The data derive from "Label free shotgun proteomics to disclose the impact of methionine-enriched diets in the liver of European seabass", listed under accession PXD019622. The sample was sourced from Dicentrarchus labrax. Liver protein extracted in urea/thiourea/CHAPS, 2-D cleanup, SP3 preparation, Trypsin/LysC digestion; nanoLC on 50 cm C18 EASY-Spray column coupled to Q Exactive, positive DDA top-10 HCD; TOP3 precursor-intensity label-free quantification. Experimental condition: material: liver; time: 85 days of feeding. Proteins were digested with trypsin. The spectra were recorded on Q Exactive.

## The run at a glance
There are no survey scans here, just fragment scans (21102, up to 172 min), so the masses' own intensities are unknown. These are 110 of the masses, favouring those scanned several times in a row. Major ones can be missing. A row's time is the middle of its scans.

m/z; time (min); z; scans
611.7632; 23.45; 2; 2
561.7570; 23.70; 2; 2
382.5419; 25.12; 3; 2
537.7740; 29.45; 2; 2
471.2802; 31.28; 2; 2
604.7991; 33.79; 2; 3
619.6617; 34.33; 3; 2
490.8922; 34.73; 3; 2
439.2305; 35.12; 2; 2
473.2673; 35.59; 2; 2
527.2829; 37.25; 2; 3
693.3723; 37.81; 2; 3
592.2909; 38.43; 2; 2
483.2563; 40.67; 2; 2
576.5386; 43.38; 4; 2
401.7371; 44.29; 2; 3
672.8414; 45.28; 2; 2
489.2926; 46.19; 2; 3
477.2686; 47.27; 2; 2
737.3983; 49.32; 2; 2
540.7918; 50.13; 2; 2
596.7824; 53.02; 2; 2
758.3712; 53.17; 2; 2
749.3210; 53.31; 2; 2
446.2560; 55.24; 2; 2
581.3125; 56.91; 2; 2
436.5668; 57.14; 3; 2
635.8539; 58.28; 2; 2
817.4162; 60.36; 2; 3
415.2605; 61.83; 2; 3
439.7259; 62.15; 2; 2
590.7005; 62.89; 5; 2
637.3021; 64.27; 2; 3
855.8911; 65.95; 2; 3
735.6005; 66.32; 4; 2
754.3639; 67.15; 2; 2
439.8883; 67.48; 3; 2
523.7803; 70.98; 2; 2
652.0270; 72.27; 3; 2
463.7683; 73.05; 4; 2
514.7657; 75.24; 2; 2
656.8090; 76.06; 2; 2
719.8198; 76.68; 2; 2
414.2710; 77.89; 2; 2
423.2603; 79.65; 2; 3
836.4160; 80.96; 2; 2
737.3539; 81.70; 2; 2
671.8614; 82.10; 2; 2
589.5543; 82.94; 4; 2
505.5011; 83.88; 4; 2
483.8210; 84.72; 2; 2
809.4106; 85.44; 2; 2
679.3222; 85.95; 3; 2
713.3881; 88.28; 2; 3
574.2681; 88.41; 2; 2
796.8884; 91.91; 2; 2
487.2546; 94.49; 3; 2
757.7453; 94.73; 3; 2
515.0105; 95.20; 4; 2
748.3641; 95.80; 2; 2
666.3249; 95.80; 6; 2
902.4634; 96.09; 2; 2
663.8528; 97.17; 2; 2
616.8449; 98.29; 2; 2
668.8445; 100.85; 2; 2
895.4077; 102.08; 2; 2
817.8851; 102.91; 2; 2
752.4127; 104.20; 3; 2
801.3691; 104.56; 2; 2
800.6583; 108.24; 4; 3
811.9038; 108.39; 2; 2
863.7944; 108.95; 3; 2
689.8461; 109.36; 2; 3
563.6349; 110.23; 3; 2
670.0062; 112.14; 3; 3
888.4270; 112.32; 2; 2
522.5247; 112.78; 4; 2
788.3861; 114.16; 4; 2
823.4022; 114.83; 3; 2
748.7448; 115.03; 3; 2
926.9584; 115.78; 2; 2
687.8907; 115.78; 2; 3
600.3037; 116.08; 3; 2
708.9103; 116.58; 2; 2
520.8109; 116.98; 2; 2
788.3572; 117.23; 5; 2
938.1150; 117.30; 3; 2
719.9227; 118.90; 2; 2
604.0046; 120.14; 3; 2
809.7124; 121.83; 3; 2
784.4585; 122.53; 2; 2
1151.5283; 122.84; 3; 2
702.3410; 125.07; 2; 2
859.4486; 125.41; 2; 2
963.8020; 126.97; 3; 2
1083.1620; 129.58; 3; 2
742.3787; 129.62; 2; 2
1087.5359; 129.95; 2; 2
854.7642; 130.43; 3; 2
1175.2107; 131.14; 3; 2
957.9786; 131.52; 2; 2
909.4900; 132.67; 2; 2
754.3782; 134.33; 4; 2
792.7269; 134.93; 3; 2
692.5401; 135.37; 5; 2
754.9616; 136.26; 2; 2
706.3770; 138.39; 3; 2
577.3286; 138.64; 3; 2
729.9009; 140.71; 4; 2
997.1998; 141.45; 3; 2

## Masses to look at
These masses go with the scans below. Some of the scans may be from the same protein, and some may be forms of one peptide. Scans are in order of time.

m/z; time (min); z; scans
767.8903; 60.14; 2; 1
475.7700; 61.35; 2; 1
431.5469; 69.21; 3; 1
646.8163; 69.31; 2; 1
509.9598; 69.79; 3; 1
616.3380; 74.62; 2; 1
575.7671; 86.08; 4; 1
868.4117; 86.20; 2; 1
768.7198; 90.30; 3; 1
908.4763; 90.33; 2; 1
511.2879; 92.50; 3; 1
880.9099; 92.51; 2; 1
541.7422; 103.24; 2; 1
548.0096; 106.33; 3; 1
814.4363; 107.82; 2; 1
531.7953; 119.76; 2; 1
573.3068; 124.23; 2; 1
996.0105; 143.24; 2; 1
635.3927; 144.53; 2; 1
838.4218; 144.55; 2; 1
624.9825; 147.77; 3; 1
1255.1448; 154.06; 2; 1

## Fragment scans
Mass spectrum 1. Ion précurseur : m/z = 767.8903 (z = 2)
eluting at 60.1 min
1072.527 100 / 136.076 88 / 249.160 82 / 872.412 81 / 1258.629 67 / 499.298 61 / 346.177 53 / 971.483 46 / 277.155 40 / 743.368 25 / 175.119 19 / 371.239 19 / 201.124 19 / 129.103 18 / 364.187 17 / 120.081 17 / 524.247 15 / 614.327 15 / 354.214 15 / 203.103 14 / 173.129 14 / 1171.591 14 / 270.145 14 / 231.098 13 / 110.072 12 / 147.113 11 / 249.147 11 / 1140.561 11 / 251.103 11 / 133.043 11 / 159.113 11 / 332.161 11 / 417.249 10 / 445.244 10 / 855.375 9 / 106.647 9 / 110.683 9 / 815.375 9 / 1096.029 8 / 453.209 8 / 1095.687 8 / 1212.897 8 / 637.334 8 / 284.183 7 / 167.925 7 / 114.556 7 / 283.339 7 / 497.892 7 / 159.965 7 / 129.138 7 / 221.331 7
Peptide call: IYSVTVEEDQPVR (confidence 0.99)
From: Alpha-2-macroglobulin (LOC127362918, A0A8P4G962)
Assignments: 136.076: Imm-Y | 173.129: VT-CO internal | 175.119: y1 | 201.124: VT internal | 249.160: a2 | 251.103: YS internal | 277.155: b2 | 346.177: b3-H2O | 354.214: y3-NH3 | 364.187: b3 | 371.239: y3 | 445.244: b4-H2O | 499.298: y4 | 614.327: y5 | 743.368: y6 | 872.412: y7 | 971.483: y8 | 1072.527: y9 | 1171.591: y10 | 1258.629: y11

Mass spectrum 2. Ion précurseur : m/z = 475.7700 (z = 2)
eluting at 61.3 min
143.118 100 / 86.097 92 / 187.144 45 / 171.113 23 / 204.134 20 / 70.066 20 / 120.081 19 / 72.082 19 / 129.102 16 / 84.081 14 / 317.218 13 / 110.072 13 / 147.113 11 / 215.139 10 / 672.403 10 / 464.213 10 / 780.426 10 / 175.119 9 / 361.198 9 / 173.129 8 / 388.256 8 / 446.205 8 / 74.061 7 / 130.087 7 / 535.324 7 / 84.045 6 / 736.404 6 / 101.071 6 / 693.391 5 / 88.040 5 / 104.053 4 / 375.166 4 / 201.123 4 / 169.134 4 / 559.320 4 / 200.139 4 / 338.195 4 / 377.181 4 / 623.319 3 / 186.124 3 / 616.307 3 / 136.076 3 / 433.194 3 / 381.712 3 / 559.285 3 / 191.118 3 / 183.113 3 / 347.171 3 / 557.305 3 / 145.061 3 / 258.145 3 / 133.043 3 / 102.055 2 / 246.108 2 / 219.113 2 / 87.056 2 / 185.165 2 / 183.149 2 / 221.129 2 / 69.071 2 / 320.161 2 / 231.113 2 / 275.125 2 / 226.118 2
Peptide call: GLSGTFAIGK (confidence 0.99)
From: Heterochromatin protein 1-binding protein 3 (A0A8C4NHR9)
Assignments: 74.061: Imm-T | 84.081: Imm-K-NH3 | 86.097: Imm-L/I | 120.081: Imm-F | 129.102: y1-H2O | 130.087: y1-NH3 | 143.118: a2 | 145.061: SG internal | 147.113: y1 | 171.113: b2 | 173.129: LS-CO internal | 183.113: LS-H2O internal | 186.124: y2-H2O | 191.118: FA-CO internal | 201.123: LS internal | 204.134: y2 | 219.113: FA internal | 246.108: SGT internal | 258.145: b3 | 317.218: y3 | 320.161: TFA internal | 338.195: y7-H2O++ | 377.181: GTFA internal | 381.712: y8-H2O++ | 388.256: y4 | 535.324: y5 | 616.307: b7-H2O | 693.391: y7 | 780.426: y8

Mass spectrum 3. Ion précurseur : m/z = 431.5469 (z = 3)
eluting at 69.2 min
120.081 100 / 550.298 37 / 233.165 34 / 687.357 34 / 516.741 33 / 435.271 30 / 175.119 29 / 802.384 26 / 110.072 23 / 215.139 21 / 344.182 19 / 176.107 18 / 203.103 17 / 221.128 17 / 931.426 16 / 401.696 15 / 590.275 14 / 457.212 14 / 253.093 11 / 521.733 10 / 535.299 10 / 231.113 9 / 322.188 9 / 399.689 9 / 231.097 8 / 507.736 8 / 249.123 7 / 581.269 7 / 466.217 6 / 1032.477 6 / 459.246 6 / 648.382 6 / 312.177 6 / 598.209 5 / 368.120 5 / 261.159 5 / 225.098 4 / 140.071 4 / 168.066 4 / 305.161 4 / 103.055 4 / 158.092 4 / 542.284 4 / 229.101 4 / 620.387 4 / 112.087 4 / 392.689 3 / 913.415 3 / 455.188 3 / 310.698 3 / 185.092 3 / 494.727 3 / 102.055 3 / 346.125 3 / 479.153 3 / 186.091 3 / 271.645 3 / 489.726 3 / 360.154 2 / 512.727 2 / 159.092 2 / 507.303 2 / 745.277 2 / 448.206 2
Peptide call: IFTEDHDLFR (confidence 0.99)
From: Long-chain specific acyl-CoA dehydrogenase, mitochondrial (acadl, A0A8C4IX49)
Assignments: 102.055: Imm-E | 110.072: Imm-H | 112.087: Imm-R-NH3 | 120.081: Imm-F | 158.092: y1-NH3 | 175.119: y1 | 203.103: TE-CO internal | 221.128: FT-CO internal | 225.098: DH-CO internal | 231.097: TE internal | 231.113: FT-H2O internal | 233.165: a2 | 249.123: FT internal | 253.093: DH internal | 261.159: b2 | 305.161: y2-NH3 | 322.188: y2 | 344.182: y5++ | 346.125: TED internal | 368.120: DHD internal | 392.689: y6-H2O++ | 401.696: y6++ | 435.271: y3 | 457.212: y7-H2O++ | 466.217: y7++ | 507.736: y8-H2O++ | 516.741: y8++ | 550.298: y4 | 581.269: y9-H2O++ | 590.275: y9++ | 687.357: y5 | 802.384: y6 | 913.415: y7-H2O | 931.426: y7 | 1032.477: y8

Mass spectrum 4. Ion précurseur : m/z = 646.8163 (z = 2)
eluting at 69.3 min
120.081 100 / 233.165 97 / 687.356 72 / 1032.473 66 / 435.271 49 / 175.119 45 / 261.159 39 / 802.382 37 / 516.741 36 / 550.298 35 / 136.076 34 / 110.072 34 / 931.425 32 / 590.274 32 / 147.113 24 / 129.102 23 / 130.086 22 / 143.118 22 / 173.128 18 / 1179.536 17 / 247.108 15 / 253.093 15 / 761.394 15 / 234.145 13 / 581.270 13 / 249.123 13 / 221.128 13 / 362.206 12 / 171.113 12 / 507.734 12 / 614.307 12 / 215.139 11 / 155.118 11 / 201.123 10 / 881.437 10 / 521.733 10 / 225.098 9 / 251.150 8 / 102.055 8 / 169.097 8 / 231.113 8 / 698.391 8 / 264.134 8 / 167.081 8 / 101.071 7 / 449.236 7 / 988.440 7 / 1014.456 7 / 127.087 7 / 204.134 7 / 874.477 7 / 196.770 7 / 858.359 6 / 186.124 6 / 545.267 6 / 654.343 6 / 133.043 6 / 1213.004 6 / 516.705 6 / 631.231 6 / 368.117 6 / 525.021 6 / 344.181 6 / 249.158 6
Same neutral mass as scan 3, at another charge and at about the same time. Recurring here: scan 3's y4, y5, y5++, y6, y7, y8, y8++ and y9++.
Peptide call: IFTEDHDLFR (confidence 0.99)
From: Long-chain specific acyl-CoA dehydrogenase, mitochondrial (acadl, A0A8C4IX49)
Assignments: 102.055: Imm-E | 110.072: Imm-H | 120.081: Imm-F | 175.119: y1 | 221.128: FT-CO internal | 225.098: DH-CO internal | 231.113: FT-H2O internal | 233.165: a2 | 249.123: FT internal | 253.093: DH internal | 261.159: b2 | 344.181: y5++ | 362.206: b3 | 368.117: DHD internal | 435.271: y3 | 507.734: y8-H2O++ | 516.741: y8++ | 550.298: y4 | 581.270: y9-H2O++ | 590.274: y9++ | 687.356: y5 | 802.382: y6 | 858.359: b7 | 931.425: y7 | 1014.456: y8-H2O | 1032.473: y8 | 1179.536: y9

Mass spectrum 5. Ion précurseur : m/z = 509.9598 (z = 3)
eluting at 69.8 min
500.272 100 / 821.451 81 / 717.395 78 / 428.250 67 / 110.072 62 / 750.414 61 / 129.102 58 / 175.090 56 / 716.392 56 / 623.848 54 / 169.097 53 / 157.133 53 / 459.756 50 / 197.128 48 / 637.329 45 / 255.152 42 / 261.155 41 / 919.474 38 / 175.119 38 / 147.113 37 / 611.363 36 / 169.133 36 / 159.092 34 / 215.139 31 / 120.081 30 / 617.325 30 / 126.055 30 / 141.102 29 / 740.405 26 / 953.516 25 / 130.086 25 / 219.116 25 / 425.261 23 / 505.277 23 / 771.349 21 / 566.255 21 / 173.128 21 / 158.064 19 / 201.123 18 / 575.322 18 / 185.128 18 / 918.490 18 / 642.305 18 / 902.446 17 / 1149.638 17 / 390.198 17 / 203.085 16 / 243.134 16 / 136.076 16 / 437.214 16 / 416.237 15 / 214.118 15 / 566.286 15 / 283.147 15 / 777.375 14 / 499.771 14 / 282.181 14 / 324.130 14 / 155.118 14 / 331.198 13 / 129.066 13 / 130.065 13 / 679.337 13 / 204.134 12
Peptide call: ALPPPVNVESVHLR (confidence 0.99)
From: Coatomer subunit delta (arcn1b, A0A8C4DWD4)
Assignments: 110.072: Imm-H | 157.133: a2 | 175.119: y1 | 185.128: b2 | 282.181: b3 | 416.237: y11+++ | 425.261: y3 | 505.277: PPPVN internal | 575.322: y10++ | 611.363: y5 | 623.848: y11++ | 740.405: y6 | 953.516: y8 | 1149.638: y10

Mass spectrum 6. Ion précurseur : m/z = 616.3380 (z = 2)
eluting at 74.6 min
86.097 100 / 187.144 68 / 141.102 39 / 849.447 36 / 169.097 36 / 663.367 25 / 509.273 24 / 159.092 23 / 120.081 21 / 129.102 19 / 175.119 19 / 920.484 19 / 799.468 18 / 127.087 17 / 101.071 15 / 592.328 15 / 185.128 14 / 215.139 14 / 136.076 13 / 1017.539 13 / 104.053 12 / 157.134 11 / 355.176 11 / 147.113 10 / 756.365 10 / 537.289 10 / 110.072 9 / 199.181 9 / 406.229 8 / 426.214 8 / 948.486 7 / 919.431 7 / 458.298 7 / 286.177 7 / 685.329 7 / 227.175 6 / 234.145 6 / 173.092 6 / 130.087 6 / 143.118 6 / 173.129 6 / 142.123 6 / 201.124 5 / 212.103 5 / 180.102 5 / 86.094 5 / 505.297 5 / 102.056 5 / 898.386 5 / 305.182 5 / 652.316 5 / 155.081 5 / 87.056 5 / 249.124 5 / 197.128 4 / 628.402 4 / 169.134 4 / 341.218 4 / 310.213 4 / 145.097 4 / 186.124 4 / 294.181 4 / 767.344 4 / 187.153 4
Peptide call: TIPAWASVTASK (confidence 0.99)
From: Heterochromatin protein 1-binding protein 3 (A0A8C4NHR9)
Assignments: 86.097: Imm-L/I | 129.102: y1-H2O | 130.087: y1-NH3 | 141.102: PA-CO internal | 145.097: TA-CO internal | 147.113: y1 | 155.081: TA-H2O internal | 159.092: Imm-W | 169.097: PA internal | 173.092: TA internal | 173.129: VT-CO internal | 187.144: a2 | 197.128: b2-H2O | 201.124: VT internal | 215.139: b2 | 234.145: y2 | 294.181: b3-H2O | 305.182: y3 | 355.176: PAW internal | 406.229: y4 | 426.214: PAWA internal | 505.297: y5 | 509.273: y10++ | 592.328: y6 | 663.367: y7 | 849.447: y8 | 920.484: y9 | 1017.539: y10

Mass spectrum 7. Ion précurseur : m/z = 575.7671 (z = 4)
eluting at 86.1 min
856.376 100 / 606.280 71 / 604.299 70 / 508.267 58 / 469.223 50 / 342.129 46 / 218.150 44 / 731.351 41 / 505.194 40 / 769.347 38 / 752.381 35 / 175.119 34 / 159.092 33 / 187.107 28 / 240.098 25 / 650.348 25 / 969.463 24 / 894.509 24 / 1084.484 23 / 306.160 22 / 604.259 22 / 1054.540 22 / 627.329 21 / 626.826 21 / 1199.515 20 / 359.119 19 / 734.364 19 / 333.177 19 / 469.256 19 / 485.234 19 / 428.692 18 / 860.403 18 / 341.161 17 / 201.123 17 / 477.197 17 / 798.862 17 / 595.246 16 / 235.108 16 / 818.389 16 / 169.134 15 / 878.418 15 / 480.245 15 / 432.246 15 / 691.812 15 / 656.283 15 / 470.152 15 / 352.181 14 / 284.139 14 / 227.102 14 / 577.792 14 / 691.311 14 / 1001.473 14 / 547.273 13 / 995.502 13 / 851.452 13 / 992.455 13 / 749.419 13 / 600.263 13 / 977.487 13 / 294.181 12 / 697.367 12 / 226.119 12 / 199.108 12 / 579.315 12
Peptide call: FDKGPWLEQDDISYHYMR (confidence 0.99)
From: NADH dehydrogenase [ubiquinone] 1 alpha subcomplex subunit 10, mitochondrial (ndufa10, A0A8P4GQC3)
Assignments: 159.092: Imm-W | 175.119: y1 | 235.108: a2 | 306.160: y2 | 341.161: GPW internal | 359.119: QDD internal | 428.692: y6++ | 469.223: y3 | 469.256: KGPW internal | 485.234: y7++ | 600.263: y9++ | 606.280: y4 | 731.351: b6 | 769.347: y5 | 856.376: y6 | 969.463: y7 | 1084.484: y8 | 1199.515: y9

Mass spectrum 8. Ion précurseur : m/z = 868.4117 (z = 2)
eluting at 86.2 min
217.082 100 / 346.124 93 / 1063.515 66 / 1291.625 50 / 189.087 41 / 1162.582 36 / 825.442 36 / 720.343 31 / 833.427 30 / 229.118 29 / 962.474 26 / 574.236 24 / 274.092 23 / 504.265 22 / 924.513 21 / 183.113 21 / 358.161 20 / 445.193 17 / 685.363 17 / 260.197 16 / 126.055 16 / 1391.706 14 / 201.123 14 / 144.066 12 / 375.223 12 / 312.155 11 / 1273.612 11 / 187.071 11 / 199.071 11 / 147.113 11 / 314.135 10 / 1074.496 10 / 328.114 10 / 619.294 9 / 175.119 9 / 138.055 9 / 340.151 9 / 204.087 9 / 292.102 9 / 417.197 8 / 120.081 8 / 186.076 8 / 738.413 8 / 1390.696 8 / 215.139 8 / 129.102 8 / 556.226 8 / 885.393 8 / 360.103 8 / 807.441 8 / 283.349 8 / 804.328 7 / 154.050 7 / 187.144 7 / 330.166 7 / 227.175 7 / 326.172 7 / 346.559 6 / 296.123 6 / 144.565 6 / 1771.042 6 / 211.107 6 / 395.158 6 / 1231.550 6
Peptide call: SEEVEVTELTDEDLK (confidence 0.99)
From: Thymopoietin b (tmpob, A0A8C4IPR0)
Assignments: 129.102: y1-H2O | 147.113: y1 | 183.113: VT-H2O internal | 187.144: LT-CO internal | 189.087: a2 | 199.071: b2-H2O | 201.123: VT internal | 211.107: EV-H2O internal | 215.139: LT internal | 217.082: b2 | 229.118: EV internal | 260.197: y2 | 312.155: EVT-H2O internal | 328.114: b3-H2O | 330.166: EVT internal | 340.151: EEV-H2O internal | 346.124: b3 | 358.161: EEV internal | 360.103: DED internal | 375.223: y3 | 417.197: a4 | 445.193: b4 | 504.265: y4 | 556.226: b5-H2O | 574.236: b5 | 619.294: y5 | 720.343: y6 | 833.427: y7 | 962.474: y8 | 1063.515: y9 | 1162.582: y10 | 1273.612: y11-H2O | 1291.625: y11 | 1390.696: y12

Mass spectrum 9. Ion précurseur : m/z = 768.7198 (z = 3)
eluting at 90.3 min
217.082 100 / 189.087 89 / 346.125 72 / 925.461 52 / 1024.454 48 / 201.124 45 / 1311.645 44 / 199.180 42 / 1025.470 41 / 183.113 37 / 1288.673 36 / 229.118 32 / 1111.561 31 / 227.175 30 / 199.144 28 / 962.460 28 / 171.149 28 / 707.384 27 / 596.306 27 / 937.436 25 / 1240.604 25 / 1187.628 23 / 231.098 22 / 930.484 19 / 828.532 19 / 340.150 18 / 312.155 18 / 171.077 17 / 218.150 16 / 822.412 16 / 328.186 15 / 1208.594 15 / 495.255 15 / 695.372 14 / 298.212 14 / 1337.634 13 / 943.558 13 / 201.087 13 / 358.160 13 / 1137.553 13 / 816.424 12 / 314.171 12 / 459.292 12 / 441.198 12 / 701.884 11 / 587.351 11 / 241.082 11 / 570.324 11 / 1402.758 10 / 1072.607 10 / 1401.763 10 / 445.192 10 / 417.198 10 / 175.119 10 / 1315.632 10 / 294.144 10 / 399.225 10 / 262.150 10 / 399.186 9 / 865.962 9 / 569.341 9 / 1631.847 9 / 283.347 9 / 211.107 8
Against scan 8, the neutral mass is about 568.33 Da heavier. The peaks in common include scan 8's b2, b3 and b4. Shifted by that mass: scan 8's y2 to 828.532 (y7 here), y3 to 943.558 (y8 here), y4 to 1072.607 (y9 here), y5 to 1187.628 (y10 here), y6 to 1288.673 (y11 here).
Peptide call: SEEVEVTELTDEDLKQQLAK (confidence 0.99)
From: Thymopoietin b (tmpob, A0A8C4IPR0)
Assignments: 189.087: a2 | 201.124: y2-NH3 | 217.082: b2 | 218.150: y2 | 328.186: VEV internal | 340.150: EEV-H2O internal | 346.125: b3 | 358.160: EEV internal | 417.198: a4 | 445.192: b4 | 459.292: y4 | 570.324: y5-NH3 | 587.351: y5 | 816.424: y14++ | 828.532: y7 | 865.962: y15++ | 930.484: y16++ | 943.558: y8 | 1072.607: y9 | 1187.628: y10 | 1288.673: y11 | 1401.763: y12 | 1402.758: y12 iso1 | 1631.847: y14

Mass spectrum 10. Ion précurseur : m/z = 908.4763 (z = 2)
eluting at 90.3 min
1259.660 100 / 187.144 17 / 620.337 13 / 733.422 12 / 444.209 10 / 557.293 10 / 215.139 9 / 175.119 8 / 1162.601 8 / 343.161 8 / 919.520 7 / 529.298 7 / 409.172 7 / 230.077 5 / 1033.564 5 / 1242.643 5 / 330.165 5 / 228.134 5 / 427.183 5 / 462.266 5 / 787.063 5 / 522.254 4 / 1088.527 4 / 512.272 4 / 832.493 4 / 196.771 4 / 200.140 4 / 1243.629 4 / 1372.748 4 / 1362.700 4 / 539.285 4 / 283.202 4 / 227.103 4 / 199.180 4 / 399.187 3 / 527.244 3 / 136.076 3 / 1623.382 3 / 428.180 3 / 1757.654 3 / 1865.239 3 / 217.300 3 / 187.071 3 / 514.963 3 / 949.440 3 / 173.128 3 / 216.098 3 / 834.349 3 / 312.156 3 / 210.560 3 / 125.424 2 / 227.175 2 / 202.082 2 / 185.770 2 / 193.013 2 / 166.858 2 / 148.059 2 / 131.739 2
Peptide call: TLDNLPENSVIGTSSLR (confidence 0.99)
From: Porphobilinogen deaminase (LOC127362286, A0A8C4DY75)
Assignments: 175.119: y1 | 187.144: a2 | 200.140: NL-CO internal | 202.082: NS internal | 215.139: b2 | 227.103: PE internal | 228.134: NL internal | 230.077: DN internal | 312.156: b3-H2O | 330.165: b3 | 343.161: LDN internal | 427.183: b4-NH3 | 428.180: PENS internal | 444.209: b4 | 462.266: y4 | 527.244: PENSV internal | 529.298: a5 | 539.285: b5-H2O | 557.293: b5 | 620.337: y6 | 733.422: y7 | 832.493: y8 | 919.520: y9 | 1033.564: y10 | 1162.601: y11 | 1242.643: y12-NH3 | 1259.660: y12 | 1372.748: y13

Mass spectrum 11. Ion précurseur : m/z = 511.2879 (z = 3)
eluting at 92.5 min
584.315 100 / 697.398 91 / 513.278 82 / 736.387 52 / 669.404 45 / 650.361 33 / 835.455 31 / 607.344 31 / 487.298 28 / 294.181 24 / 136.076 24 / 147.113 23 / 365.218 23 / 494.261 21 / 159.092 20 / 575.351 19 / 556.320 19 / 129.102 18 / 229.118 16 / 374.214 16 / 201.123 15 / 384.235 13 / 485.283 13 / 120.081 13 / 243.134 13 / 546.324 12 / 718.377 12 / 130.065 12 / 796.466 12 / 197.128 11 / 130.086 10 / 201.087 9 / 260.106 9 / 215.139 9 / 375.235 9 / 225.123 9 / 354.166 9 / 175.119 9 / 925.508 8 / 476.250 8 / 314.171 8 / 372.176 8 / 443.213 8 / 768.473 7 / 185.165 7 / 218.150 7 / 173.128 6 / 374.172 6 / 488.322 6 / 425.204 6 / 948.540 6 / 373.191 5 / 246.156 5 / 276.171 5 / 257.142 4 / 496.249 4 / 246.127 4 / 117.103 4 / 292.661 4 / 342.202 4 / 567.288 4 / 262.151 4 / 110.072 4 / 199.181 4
Peptide call: RLNEALVEIEAFK (confidence 0.99)
From: Maleylacetoacetate isomerase (gstz1, A0A8P4G375)
Assignments: 120.081: Imm-F | 129.102: y1-H2O | 130.086: y1-NH3 | 147.113: y1 | 201.087: EA internal | 201.123: VE-CO internal | 215.139: EI-CO internal | 225.123: EI-H2O internal | 229.118: VE internal | 243.134: EI internal | 257.142: b4++ | 276.171: y2-H2O | 292.661: b5++ | 294.181: y2 | 314.171: EAL internal | 342.202: LVE internal | 354.166: EIE-H2O internal | 365.218: y3 | 372.176: EIE internal | 384.235: b3 | 443.213: EIEA internal | 476.250: y4-H2O | 485.283: a4 | 494.261: y4 | 496.249: b4-NH3 | 513.278: b4 | 556.320: a5 | 567.288: b5-NH3 | 584.315: b5 | 607.344: y5 | 669.404: a6 | 697.398: b6 | 718.377: y6-H2O | 736.387: y6 | 768.473: a7 | 796.466: b7 | 835.455: y7 | 925.508: b8 | 948.540: y8

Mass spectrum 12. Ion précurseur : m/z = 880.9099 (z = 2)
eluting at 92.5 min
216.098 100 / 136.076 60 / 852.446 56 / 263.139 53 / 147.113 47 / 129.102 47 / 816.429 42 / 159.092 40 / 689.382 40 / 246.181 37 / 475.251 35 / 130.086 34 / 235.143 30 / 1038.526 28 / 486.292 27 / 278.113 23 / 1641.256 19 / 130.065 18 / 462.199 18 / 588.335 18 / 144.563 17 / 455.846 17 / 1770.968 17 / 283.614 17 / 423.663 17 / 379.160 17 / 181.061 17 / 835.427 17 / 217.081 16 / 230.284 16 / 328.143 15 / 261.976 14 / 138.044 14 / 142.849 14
Peptide call: SQYTDQWYTLNDVK (confidence 0.99)
From: Extended synaptotagmin-1 (esyt1b, A0A8C4HT70)
Assignments: 129.102: y1-H2O | 130.086: y1-NH3 | 136.076: Imm-Y | 147.113: y1 | 159.092: Imm-W | 216.098: b2 | 217.081: TD internal | 246.181: y2 | 379.160: b3 | 462.199: b4-H2O | 475.251: y4 | 588.335: y5 | 689.382: y6 | 835.427: y7-NH3 | 852.446: y7 | 1038.526: y8

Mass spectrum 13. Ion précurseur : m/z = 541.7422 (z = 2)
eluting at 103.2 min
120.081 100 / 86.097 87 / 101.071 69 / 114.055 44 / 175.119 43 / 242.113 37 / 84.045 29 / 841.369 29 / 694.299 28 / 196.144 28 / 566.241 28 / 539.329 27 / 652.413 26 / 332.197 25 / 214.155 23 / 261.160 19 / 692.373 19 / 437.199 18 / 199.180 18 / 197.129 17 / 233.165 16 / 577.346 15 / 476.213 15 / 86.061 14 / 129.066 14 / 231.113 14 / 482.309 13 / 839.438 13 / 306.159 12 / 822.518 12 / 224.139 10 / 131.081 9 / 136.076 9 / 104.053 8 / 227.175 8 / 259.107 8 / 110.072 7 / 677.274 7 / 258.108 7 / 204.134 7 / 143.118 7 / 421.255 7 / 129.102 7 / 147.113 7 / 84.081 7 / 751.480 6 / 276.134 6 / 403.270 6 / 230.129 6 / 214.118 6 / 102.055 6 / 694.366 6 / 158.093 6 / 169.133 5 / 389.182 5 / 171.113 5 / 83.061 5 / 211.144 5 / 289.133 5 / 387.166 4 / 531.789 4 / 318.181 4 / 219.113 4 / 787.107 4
Peptide call: [+42.0106]-AQFQEMMR (confidence 0.99)
From: UTP--glucose-1-phosphate uridylyltransferase (ugp2b, A0A8C4FEI9)
Assignments: 84.045: Imm-E-H2O | 86.061: a1 | 101.071: Imm-Q | 102.055: Imm-E | 104.053: Imm-M | 114.055: b1 | 120.081: Imm-F | 158.093: y1-NH3 | 175.119: y1 | 214.118: a2 | 242.113: b2 | 289.133: y2-NH3 | 306.159: y2 | 389.182: b3 | 437.199: y3 | 476.213: y7-H2O++ | 566.241: y4 | 677.274: y5-NH3 | 694.299: y5 | 841.369: y6

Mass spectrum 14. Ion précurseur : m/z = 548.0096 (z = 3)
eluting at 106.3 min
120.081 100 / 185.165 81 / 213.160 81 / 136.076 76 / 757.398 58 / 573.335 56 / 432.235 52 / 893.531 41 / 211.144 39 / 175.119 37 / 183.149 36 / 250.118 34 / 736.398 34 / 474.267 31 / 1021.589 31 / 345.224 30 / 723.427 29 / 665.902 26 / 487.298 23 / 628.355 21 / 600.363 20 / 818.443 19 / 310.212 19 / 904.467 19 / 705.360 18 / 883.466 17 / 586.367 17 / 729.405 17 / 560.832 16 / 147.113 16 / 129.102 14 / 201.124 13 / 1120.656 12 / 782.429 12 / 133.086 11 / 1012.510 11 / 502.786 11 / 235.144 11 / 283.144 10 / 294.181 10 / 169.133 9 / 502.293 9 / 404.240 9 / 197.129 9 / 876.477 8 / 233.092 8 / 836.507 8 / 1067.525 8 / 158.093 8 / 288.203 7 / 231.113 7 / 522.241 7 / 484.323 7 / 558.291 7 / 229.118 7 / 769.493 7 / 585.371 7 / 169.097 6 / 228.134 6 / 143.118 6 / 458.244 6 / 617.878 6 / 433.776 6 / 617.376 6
Peptide call: LVVPLVQGLHVAQLR (confidence 0.99)
From: Extended synaptotagmin-1 (esyt1b, A0A8C4HT70)
Assignments: 158.093: y1-NH3 | 175.119: y1 | 185.165: a2 | 213.160: b2 | 288.203: y2 | 310.212: VPL internal | 487.298: y4 | 502.786: y9-NH3++ | 560.832: y10++ | 586.367: y5 | 617.376: y11++ | 617.878: y11++ iso1 | 665.902: y12++ | 723.427: y6 | 836.507: y7 | 893.531: y8 | 1021.589: y9 | 1120.656: y10

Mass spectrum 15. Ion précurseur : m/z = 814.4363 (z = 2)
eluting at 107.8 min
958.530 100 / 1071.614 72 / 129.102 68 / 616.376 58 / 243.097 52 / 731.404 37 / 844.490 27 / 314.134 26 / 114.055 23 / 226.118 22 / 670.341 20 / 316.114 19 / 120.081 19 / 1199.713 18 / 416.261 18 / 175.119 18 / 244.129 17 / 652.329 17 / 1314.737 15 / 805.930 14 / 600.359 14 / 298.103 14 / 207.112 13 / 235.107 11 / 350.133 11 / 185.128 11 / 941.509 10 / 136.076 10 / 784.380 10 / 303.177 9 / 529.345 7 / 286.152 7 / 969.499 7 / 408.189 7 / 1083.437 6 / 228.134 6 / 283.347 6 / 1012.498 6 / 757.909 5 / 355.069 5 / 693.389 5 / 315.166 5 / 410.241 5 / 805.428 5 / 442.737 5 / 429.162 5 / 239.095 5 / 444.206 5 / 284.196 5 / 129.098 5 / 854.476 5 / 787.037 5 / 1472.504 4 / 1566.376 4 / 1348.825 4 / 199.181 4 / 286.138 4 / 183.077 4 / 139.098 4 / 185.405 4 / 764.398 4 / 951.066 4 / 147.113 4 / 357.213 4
Peptide call: [+42.0106]-AEADKLNIDSIIQR (confidence 0.99)
From: Serine/threonine-protein phosphatase (PPP1CC, E6ZH57)
Assignments: 114.055: b1 | 175.119: y1 | 228.134: LN internal | 243.097: b2 | 244.129: DK internal | 286.138: a3 | 286.152: y2-NH3 | 298.103: EAD-H2O internal | 303.177: y2 | 314.134: b3 | 315.166: ADK internal | 316.114: EAD internal | 357.213: DKL internal | 416.261: y3 | 429.162: b4 | 444.206: EADK internal | 529.345: y4 | 600.359: y10++ | 616.376: y5 | 652.329: b6-H2O | 670.341: b6 | 693.389: y12++ | 731.404: y6 | 757.909: y13++ | 784.380: b7 | 805.428: prec-H2O++ | 844.490: y7 | 941.509: y8-NH3 | 958.530: y8 | 1012.498: b9 | 1071.614: y9 | 1199.713: y10 | 1314.737: y11

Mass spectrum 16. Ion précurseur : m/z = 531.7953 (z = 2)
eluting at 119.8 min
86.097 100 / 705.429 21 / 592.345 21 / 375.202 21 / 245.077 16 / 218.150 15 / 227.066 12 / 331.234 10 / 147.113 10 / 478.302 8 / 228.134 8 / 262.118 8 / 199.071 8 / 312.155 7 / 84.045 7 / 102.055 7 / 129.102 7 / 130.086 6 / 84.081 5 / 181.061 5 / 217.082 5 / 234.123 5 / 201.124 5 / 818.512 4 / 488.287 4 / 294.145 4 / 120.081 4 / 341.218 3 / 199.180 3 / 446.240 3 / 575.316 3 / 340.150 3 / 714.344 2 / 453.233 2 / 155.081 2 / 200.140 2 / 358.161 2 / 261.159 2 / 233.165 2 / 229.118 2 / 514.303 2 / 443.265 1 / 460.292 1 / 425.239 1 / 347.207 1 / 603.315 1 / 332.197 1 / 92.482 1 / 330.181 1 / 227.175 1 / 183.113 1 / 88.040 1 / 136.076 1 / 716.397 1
Peptide call: EDILNFLAK (confidence 0.99)
From: Dihydrolipoamide acetyltransferase component of pyruvate dehydrogenase complex (dbt, A0A8C4DXP5)
Assignments: 84.045: Imm-E-H2O | 84.081: Imm-K-NH3 | 86.097: Imm-L/I | 88.040: Imm-D | 102.055: a1 | 120.081: Imm-F | 129.102: y1-H2O | 130.086: y1-NH3 | 147.113: y1 | 199.180: IL-CO internal | 200.140: y2-H2O | 201.124: y2-NH3 | 217.082: a2 | 218.150: y2 | 227.066: b2-H2O | 227.175: IL internal | 228.134: LN internal | 229.118: DI internal | 233.165: FL-CO internal | 234.123: NF-CO internal | 245.077: b2 | 261.159: FL internal | 262.118: NF internal | 331.234: y3 | 332.197: FLA internal | 340.150: b3-H2O | 341.218: ILN internal | 358.161: b3 | 375.202: LNF internal | 446.240: NFLA internal | 453.233: b4-H2O | 460.292: y4-H2O | 478.302: y4 | 488.287: ILNF internal | 575.316: y5-NH3 | 592.345: y5 | 705.429: y6 | 714.344: b6-H2O | 818.512: y7

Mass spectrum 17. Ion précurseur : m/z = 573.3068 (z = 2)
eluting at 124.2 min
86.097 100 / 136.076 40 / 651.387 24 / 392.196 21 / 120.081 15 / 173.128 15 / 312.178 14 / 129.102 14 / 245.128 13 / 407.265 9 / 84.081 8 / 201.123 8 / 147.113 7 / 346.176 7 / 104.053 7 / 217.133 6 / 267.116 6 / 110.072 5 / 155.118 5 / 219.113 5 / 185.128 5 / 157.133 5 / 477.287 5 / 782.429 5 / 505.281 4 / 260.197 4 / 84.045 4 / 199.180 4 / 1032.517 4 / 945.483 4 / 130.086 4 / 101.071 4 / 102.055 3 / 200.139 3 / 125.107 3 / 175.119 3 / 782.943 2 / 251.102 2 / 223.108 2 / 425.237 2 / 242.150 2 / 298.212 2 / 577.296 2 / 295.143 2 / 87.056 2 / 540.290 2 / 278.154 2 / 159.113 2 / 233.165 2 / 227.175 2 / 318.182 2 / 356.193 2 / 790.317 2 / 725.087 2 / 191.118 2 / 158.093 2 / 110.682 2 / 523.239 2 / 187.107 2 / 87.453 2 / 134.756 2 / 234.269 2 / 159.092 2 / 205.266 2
Peptide call: LSYMPFFIK (confidence 0.99)
From: Dihydrolipoamide acetyltransferase component of pyruvate dehydrogenase complex (dbt, A0A8C4DXP5)
Assignments: 84.081: Imm-K-NH3 | 86.097: Imm-L/I | 104.053: Imm-M | 120.081: Imm-F | 129.102: y1-H2O | 130.086: y1-NH3 | 136.076: Imm-Y | 147.113: y1 | 173.128: a2 | 201.123: b2 | 217.133: PF-CO internal | 223.108: SY-CO internal | 245.128: PF internal | 251.102: SY internal | 260.197: y2 | 295.143: FF internal | 346.176: b3-H2O | 392.196: PFF internal | 407.265: y3 | 505.281: PFFI internal | 523.239: MPFF internal | 651.387: y5 | 782.429: y6 | 945.483: y7 | 1032.517: y8

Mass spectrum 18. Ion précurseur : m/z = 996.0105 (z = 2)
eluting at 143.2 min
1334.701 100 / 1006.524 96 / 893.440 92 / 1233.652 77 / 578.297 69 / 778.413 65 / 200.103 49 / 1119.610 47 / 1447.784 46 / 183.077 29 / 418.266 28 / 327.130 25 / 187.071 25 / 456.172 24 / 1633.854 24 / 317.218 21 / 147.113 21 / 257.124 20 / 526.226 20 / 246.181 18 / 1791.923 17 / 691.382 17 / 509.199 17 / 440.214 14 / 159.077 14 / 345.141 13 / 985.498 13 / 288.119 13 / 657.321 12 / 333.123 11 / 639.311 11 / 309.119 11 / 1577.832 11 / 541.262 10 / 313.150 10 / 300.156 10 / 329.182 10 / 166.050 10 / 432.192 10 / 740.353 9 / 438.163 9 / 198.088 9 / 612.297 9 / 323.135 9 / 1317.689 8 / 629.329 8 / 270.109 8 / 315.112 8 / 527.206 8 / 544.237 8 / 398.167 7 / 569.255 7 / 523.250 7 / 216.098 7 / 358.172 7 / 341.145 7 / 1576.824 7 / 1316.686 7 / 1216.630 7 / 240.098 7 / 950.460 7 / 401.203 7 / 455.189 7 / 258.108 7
Peptide call: no peptide assigned

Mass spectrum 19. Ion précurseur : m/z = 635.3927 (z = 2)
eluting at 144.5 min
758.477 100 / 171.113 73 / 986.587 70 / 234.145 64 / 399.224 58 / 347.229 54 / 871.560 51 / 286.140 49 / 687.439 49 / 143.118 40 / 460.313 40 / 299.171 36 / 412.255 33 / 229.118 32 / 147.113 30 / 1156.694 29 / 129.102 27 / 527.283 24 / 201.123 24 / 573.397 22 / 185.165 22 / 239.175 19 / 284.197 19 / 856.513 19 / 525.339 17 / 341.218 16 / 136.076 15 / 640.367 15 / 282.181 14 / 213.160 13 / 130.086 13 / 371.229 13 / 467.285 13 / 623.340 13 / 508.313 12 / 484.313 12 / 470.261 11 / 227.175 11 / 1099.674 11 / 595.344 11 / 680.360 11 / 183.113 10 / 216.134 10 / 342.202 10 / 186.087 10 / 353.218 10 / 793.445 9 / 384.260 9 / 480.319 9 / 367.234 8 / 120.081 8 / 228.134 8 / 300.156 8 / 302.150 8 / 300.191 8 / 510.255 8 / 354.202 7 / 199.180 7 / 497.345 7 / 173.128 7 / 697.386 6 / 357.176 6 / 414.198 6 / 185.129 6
Peptide call: LGLDLANLLLSK (confidence 0.99)
From: Porphobilinogen deaminase (LOC127362286, A0A8C4DY75)
Assignments: 129.102: y1-H2O | 130.086: y1-NH3 | 143.118: a2 | 147.113: y1 | 171.113: b2 | 173.128: LS-CO internal | 183.113: LS-H2O internal | 185.129: LA internal | 186.087: AN internal | 199.180: LL-CO internal | 201.123: LS internal | 216.134: y2-H2O | 227.175: LL internal | 228.134: NL internal | 229.118: LD internal | 234.145: y2 | 284.197: b3 | 286.140: GLD internal | 299.171: LAN internal | 300.156: DLA internal | 341.218: NLL internal | 342.202: LDL internal | 347.229: y3 | 371.229: y7-NH3++ | 399.224: b4 | 412.255: LANL internal | 414.198: DLAN internal | 460.313: y4 | 573.397: y5 | 680.360: b7-NH3 | 687.439: y6 | 697.386: b7 | 758.477: y7 | 793.445: b8-NH3 | 871.560: y8 | 986.587: y9 | 1099.674: y10 | 1156.694: y11

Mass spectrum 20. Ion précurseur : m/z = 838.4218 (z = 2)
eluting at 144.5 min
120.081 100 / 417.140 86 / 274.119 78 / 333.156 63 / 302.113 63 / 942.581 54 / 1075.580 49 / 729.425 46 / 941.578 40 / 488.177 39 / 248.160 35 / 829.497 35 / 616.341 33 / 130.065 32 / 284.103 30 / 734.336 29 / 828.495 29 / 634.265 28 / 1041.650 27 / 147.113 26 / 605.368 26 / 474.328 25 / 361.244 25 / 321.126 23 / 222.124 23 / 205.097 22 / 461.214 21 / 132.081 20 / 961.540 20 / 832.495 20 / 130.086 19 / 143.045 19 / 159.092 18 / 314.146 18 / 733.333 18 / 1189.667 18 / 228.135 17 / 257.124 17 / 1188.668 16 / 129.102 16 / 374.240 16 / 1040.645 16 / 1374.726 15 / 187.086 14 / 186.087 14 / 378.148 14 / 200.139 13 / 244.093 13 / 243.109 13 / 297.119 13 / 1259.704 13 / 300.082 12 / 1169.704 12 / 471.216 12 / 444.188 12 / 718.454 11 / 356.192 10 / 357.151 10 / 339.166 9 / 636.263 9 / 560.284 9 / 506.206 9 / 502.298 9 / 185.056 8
Peptide call: DWDALNENIMLLTK (confidence 0.99)
From: 26S proteasome non-ATPase regulatory subunit 12 (psmd12, A0A8C4HCX3)
Assignments: 129.102: y1-H2O | 130.086: y1-NH3 | 147.113: y1 | 159.092: Imm-W | 248.160: y2 | 274.119: a2 | 284.103: b2-H2O | 302.113: b2 | 361.244: y3 | 417.140: b3 | 474.328: y4 | 488.177: b4 | 605.368: y5 | 718.454: y6 | 832.495: y7 | 961.540: y8 | 1075.580: y9 | 1188.668: y10 | 1189.667: y10 iso1 | 1259.704: y11 | 1374.726: y12

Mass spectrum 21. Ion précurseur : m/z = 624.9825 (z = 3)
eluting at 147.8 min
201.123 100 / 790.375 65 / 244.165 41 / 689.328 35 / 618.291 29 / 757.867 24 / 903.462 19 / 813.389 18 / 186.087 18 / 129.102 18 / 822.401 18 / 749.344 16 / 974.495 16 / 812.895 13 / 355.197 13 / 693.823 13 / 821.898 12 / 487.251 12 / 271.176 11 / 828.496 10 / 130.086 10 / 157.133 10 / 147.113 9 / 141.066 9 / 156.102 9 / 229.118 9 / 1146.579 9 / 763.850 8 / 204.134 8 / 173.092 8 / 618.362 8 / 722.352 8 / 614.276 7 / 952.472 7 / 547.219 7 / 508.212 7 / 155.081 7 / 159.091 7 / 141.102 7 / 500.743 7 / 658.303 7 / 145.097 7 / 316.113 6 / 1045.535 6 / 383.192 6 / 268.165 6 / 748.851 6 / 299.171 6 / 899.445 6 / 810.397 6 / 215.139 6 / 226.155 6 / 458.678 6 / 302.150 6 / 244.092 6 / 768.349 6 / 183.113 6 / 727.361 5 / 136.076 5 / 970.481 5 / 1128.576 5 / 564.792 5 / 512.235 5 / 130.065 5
Peptide call: GGALEDAITAAITAMNEPK (confidence 0.99)
From: Heterochromatin protein 1-binding protein 3 (A0A8C4NHR9)
Assignments: 129.102: y1-H2O | 130.086: y1-NH3 | 145.097: TA-CO internal | 147.113: y1 | 155.081: TA-H2O internal | 173.092: TA internal | 186.087: b3 | 215.139: IT internal | 226.155: y2-H2O | 244.092: NE internal | 244.165: y2 | 271.176: a4 | 299.171: b4 | 316.113: EDA internal | 355.197: y3-H2O | 487.251: y4 | 564.792: y11-H2O++ | 614.276: b7 | 618.291: y5 | 689.328: y6 | 727.361: b8 | 790.375: y7 | 810.397: b9-H2O | 899.445: b10 | 903.462: y8 | 952.472: b11-H2O | 970.481: b11 | 974.495: y9 | 1045.535: y10 | 1128.576: y11-H2O | 1146.579: y11

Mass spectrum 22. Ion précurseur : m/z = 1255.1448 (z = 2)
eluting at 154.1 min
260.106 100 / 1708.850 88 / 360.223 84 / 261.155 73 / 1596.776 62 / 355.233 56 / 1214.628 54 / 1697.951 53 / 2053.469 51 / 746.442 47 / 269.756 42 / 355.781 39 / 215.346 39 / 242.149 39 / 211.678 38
Peptide call: MAGLLDLSIDESEEFLSSLVVNK (confidence 0.60) / none of these (confidence 0.40)
From: 26S proteasome non-ATPase regulatory subunit 12 (psmd12, A0A8C4HCX3), if the peptide is right
Assignments: 242.149: AGL internal | 260.106: b3 | 261.155: y2 | 355.233: AGLL internal | 360.223: y3 | 746.442: y7 | 1708.850: y15

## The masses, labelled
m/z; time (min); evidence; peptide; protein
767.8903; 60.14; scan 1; IYSVTVEEDQPVR; Alpha-2-macroglobulin (A0A8P4G962)
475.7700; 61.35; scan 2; GLSGTFAIGK; Heterochromatin protein 1-binding protein 3 (A0A8C4NHR9)
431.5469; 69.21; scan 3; IFTEDHDLFR; acadl
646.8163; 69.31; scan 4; IFTEDHDLFR; acadl
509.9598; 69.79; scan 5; ALPPPVNVESVHLR; arcn1b
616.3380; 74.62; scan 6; TIPAWASVTASK; Heterochromatin protein 1-binding protein 3 (A0A8C4NHR9)
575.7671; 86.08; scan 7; FDKGPWLEQDDISYHYMR; ndufa10
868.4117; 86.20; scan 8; SEEVEVTELTDEDLK; tmpob
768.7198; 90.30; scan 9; SEEVEVTELTDEDLKQQLAK; tmpob
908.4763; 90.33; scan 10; TLDNLPENSVIGTSSLR; Porphobilinogen deaminase (A0A8C4DY75)
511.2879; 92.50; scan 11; RLNEALVEIEAFK; gstz1
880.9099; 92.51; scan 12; SQYTDQWYTLNDVK; esyt1b
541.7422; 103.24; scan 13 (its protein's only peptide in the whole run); [+42.0106]-AQFQEMMR; ugp2b (rests on one peptide)
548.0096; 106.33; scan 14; LVVPLVQGLHVAQLR; esyt1b
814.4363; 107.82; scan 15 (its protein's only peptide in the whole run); [+42.0106]-AEADKLNIDSIIQR; PPP1CC (rests on one peptide)
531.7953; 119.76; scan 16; EDILNFLAK; dbt
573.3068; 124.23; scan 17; LSYMPFFIK; dbt
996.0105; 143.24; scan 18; not assigned; -
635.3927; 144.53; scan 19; LGLDLANLLLSK; Porphobilinogen deaminase (A0A8C4DY75)
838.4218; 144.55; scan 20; DWDALNENIMLLTK; psmd12
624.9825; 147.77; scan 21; GGALEDAITAAITAMNEPK; Heterochromatin protein 1-binding protein 3 (A0A8C4NHR9)
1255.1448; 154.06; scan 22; MAGLLDLSIDESEEFLSSLVVNK (uncertain); psmd12, if the peptide is right

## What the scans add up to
- Scans 2, 6 and 21: 3 peptides of Heterochromatin protein 1-binding protein 3 (A0A8C4NHR9). These scans cover residues 101-112, 188-197 and 292-310 of its 532 residues.
- Scans 8 and 9: 2 peptides of Thymopoietin b (tmpob, A0A8C4IPR0). These scans cover residues 89-108 of its 367 residues.
- Scans 10 and 19: 2 peptides of Porphobilinogen deaminase (LOC127362286, A0A8C4DY75). These scans cover residues 132-148 and 333-344 of its 360 residues.
- Scans 12 and 14: 2 peptides of Extended synaptotagmin-1 (esyt1b, A0A8C4HT70). These scans cover residues 299-313 and 1519-1532 of its 1841 residues.
- Scans 16 and 17: 2 peptides of Dihydrolipoamide acetyltransferase component of pyruvate dehydrogenase complex (dbt, A0A8C4DXP5). These scans cover residues 205-213 and 319-327 of its 496 residues.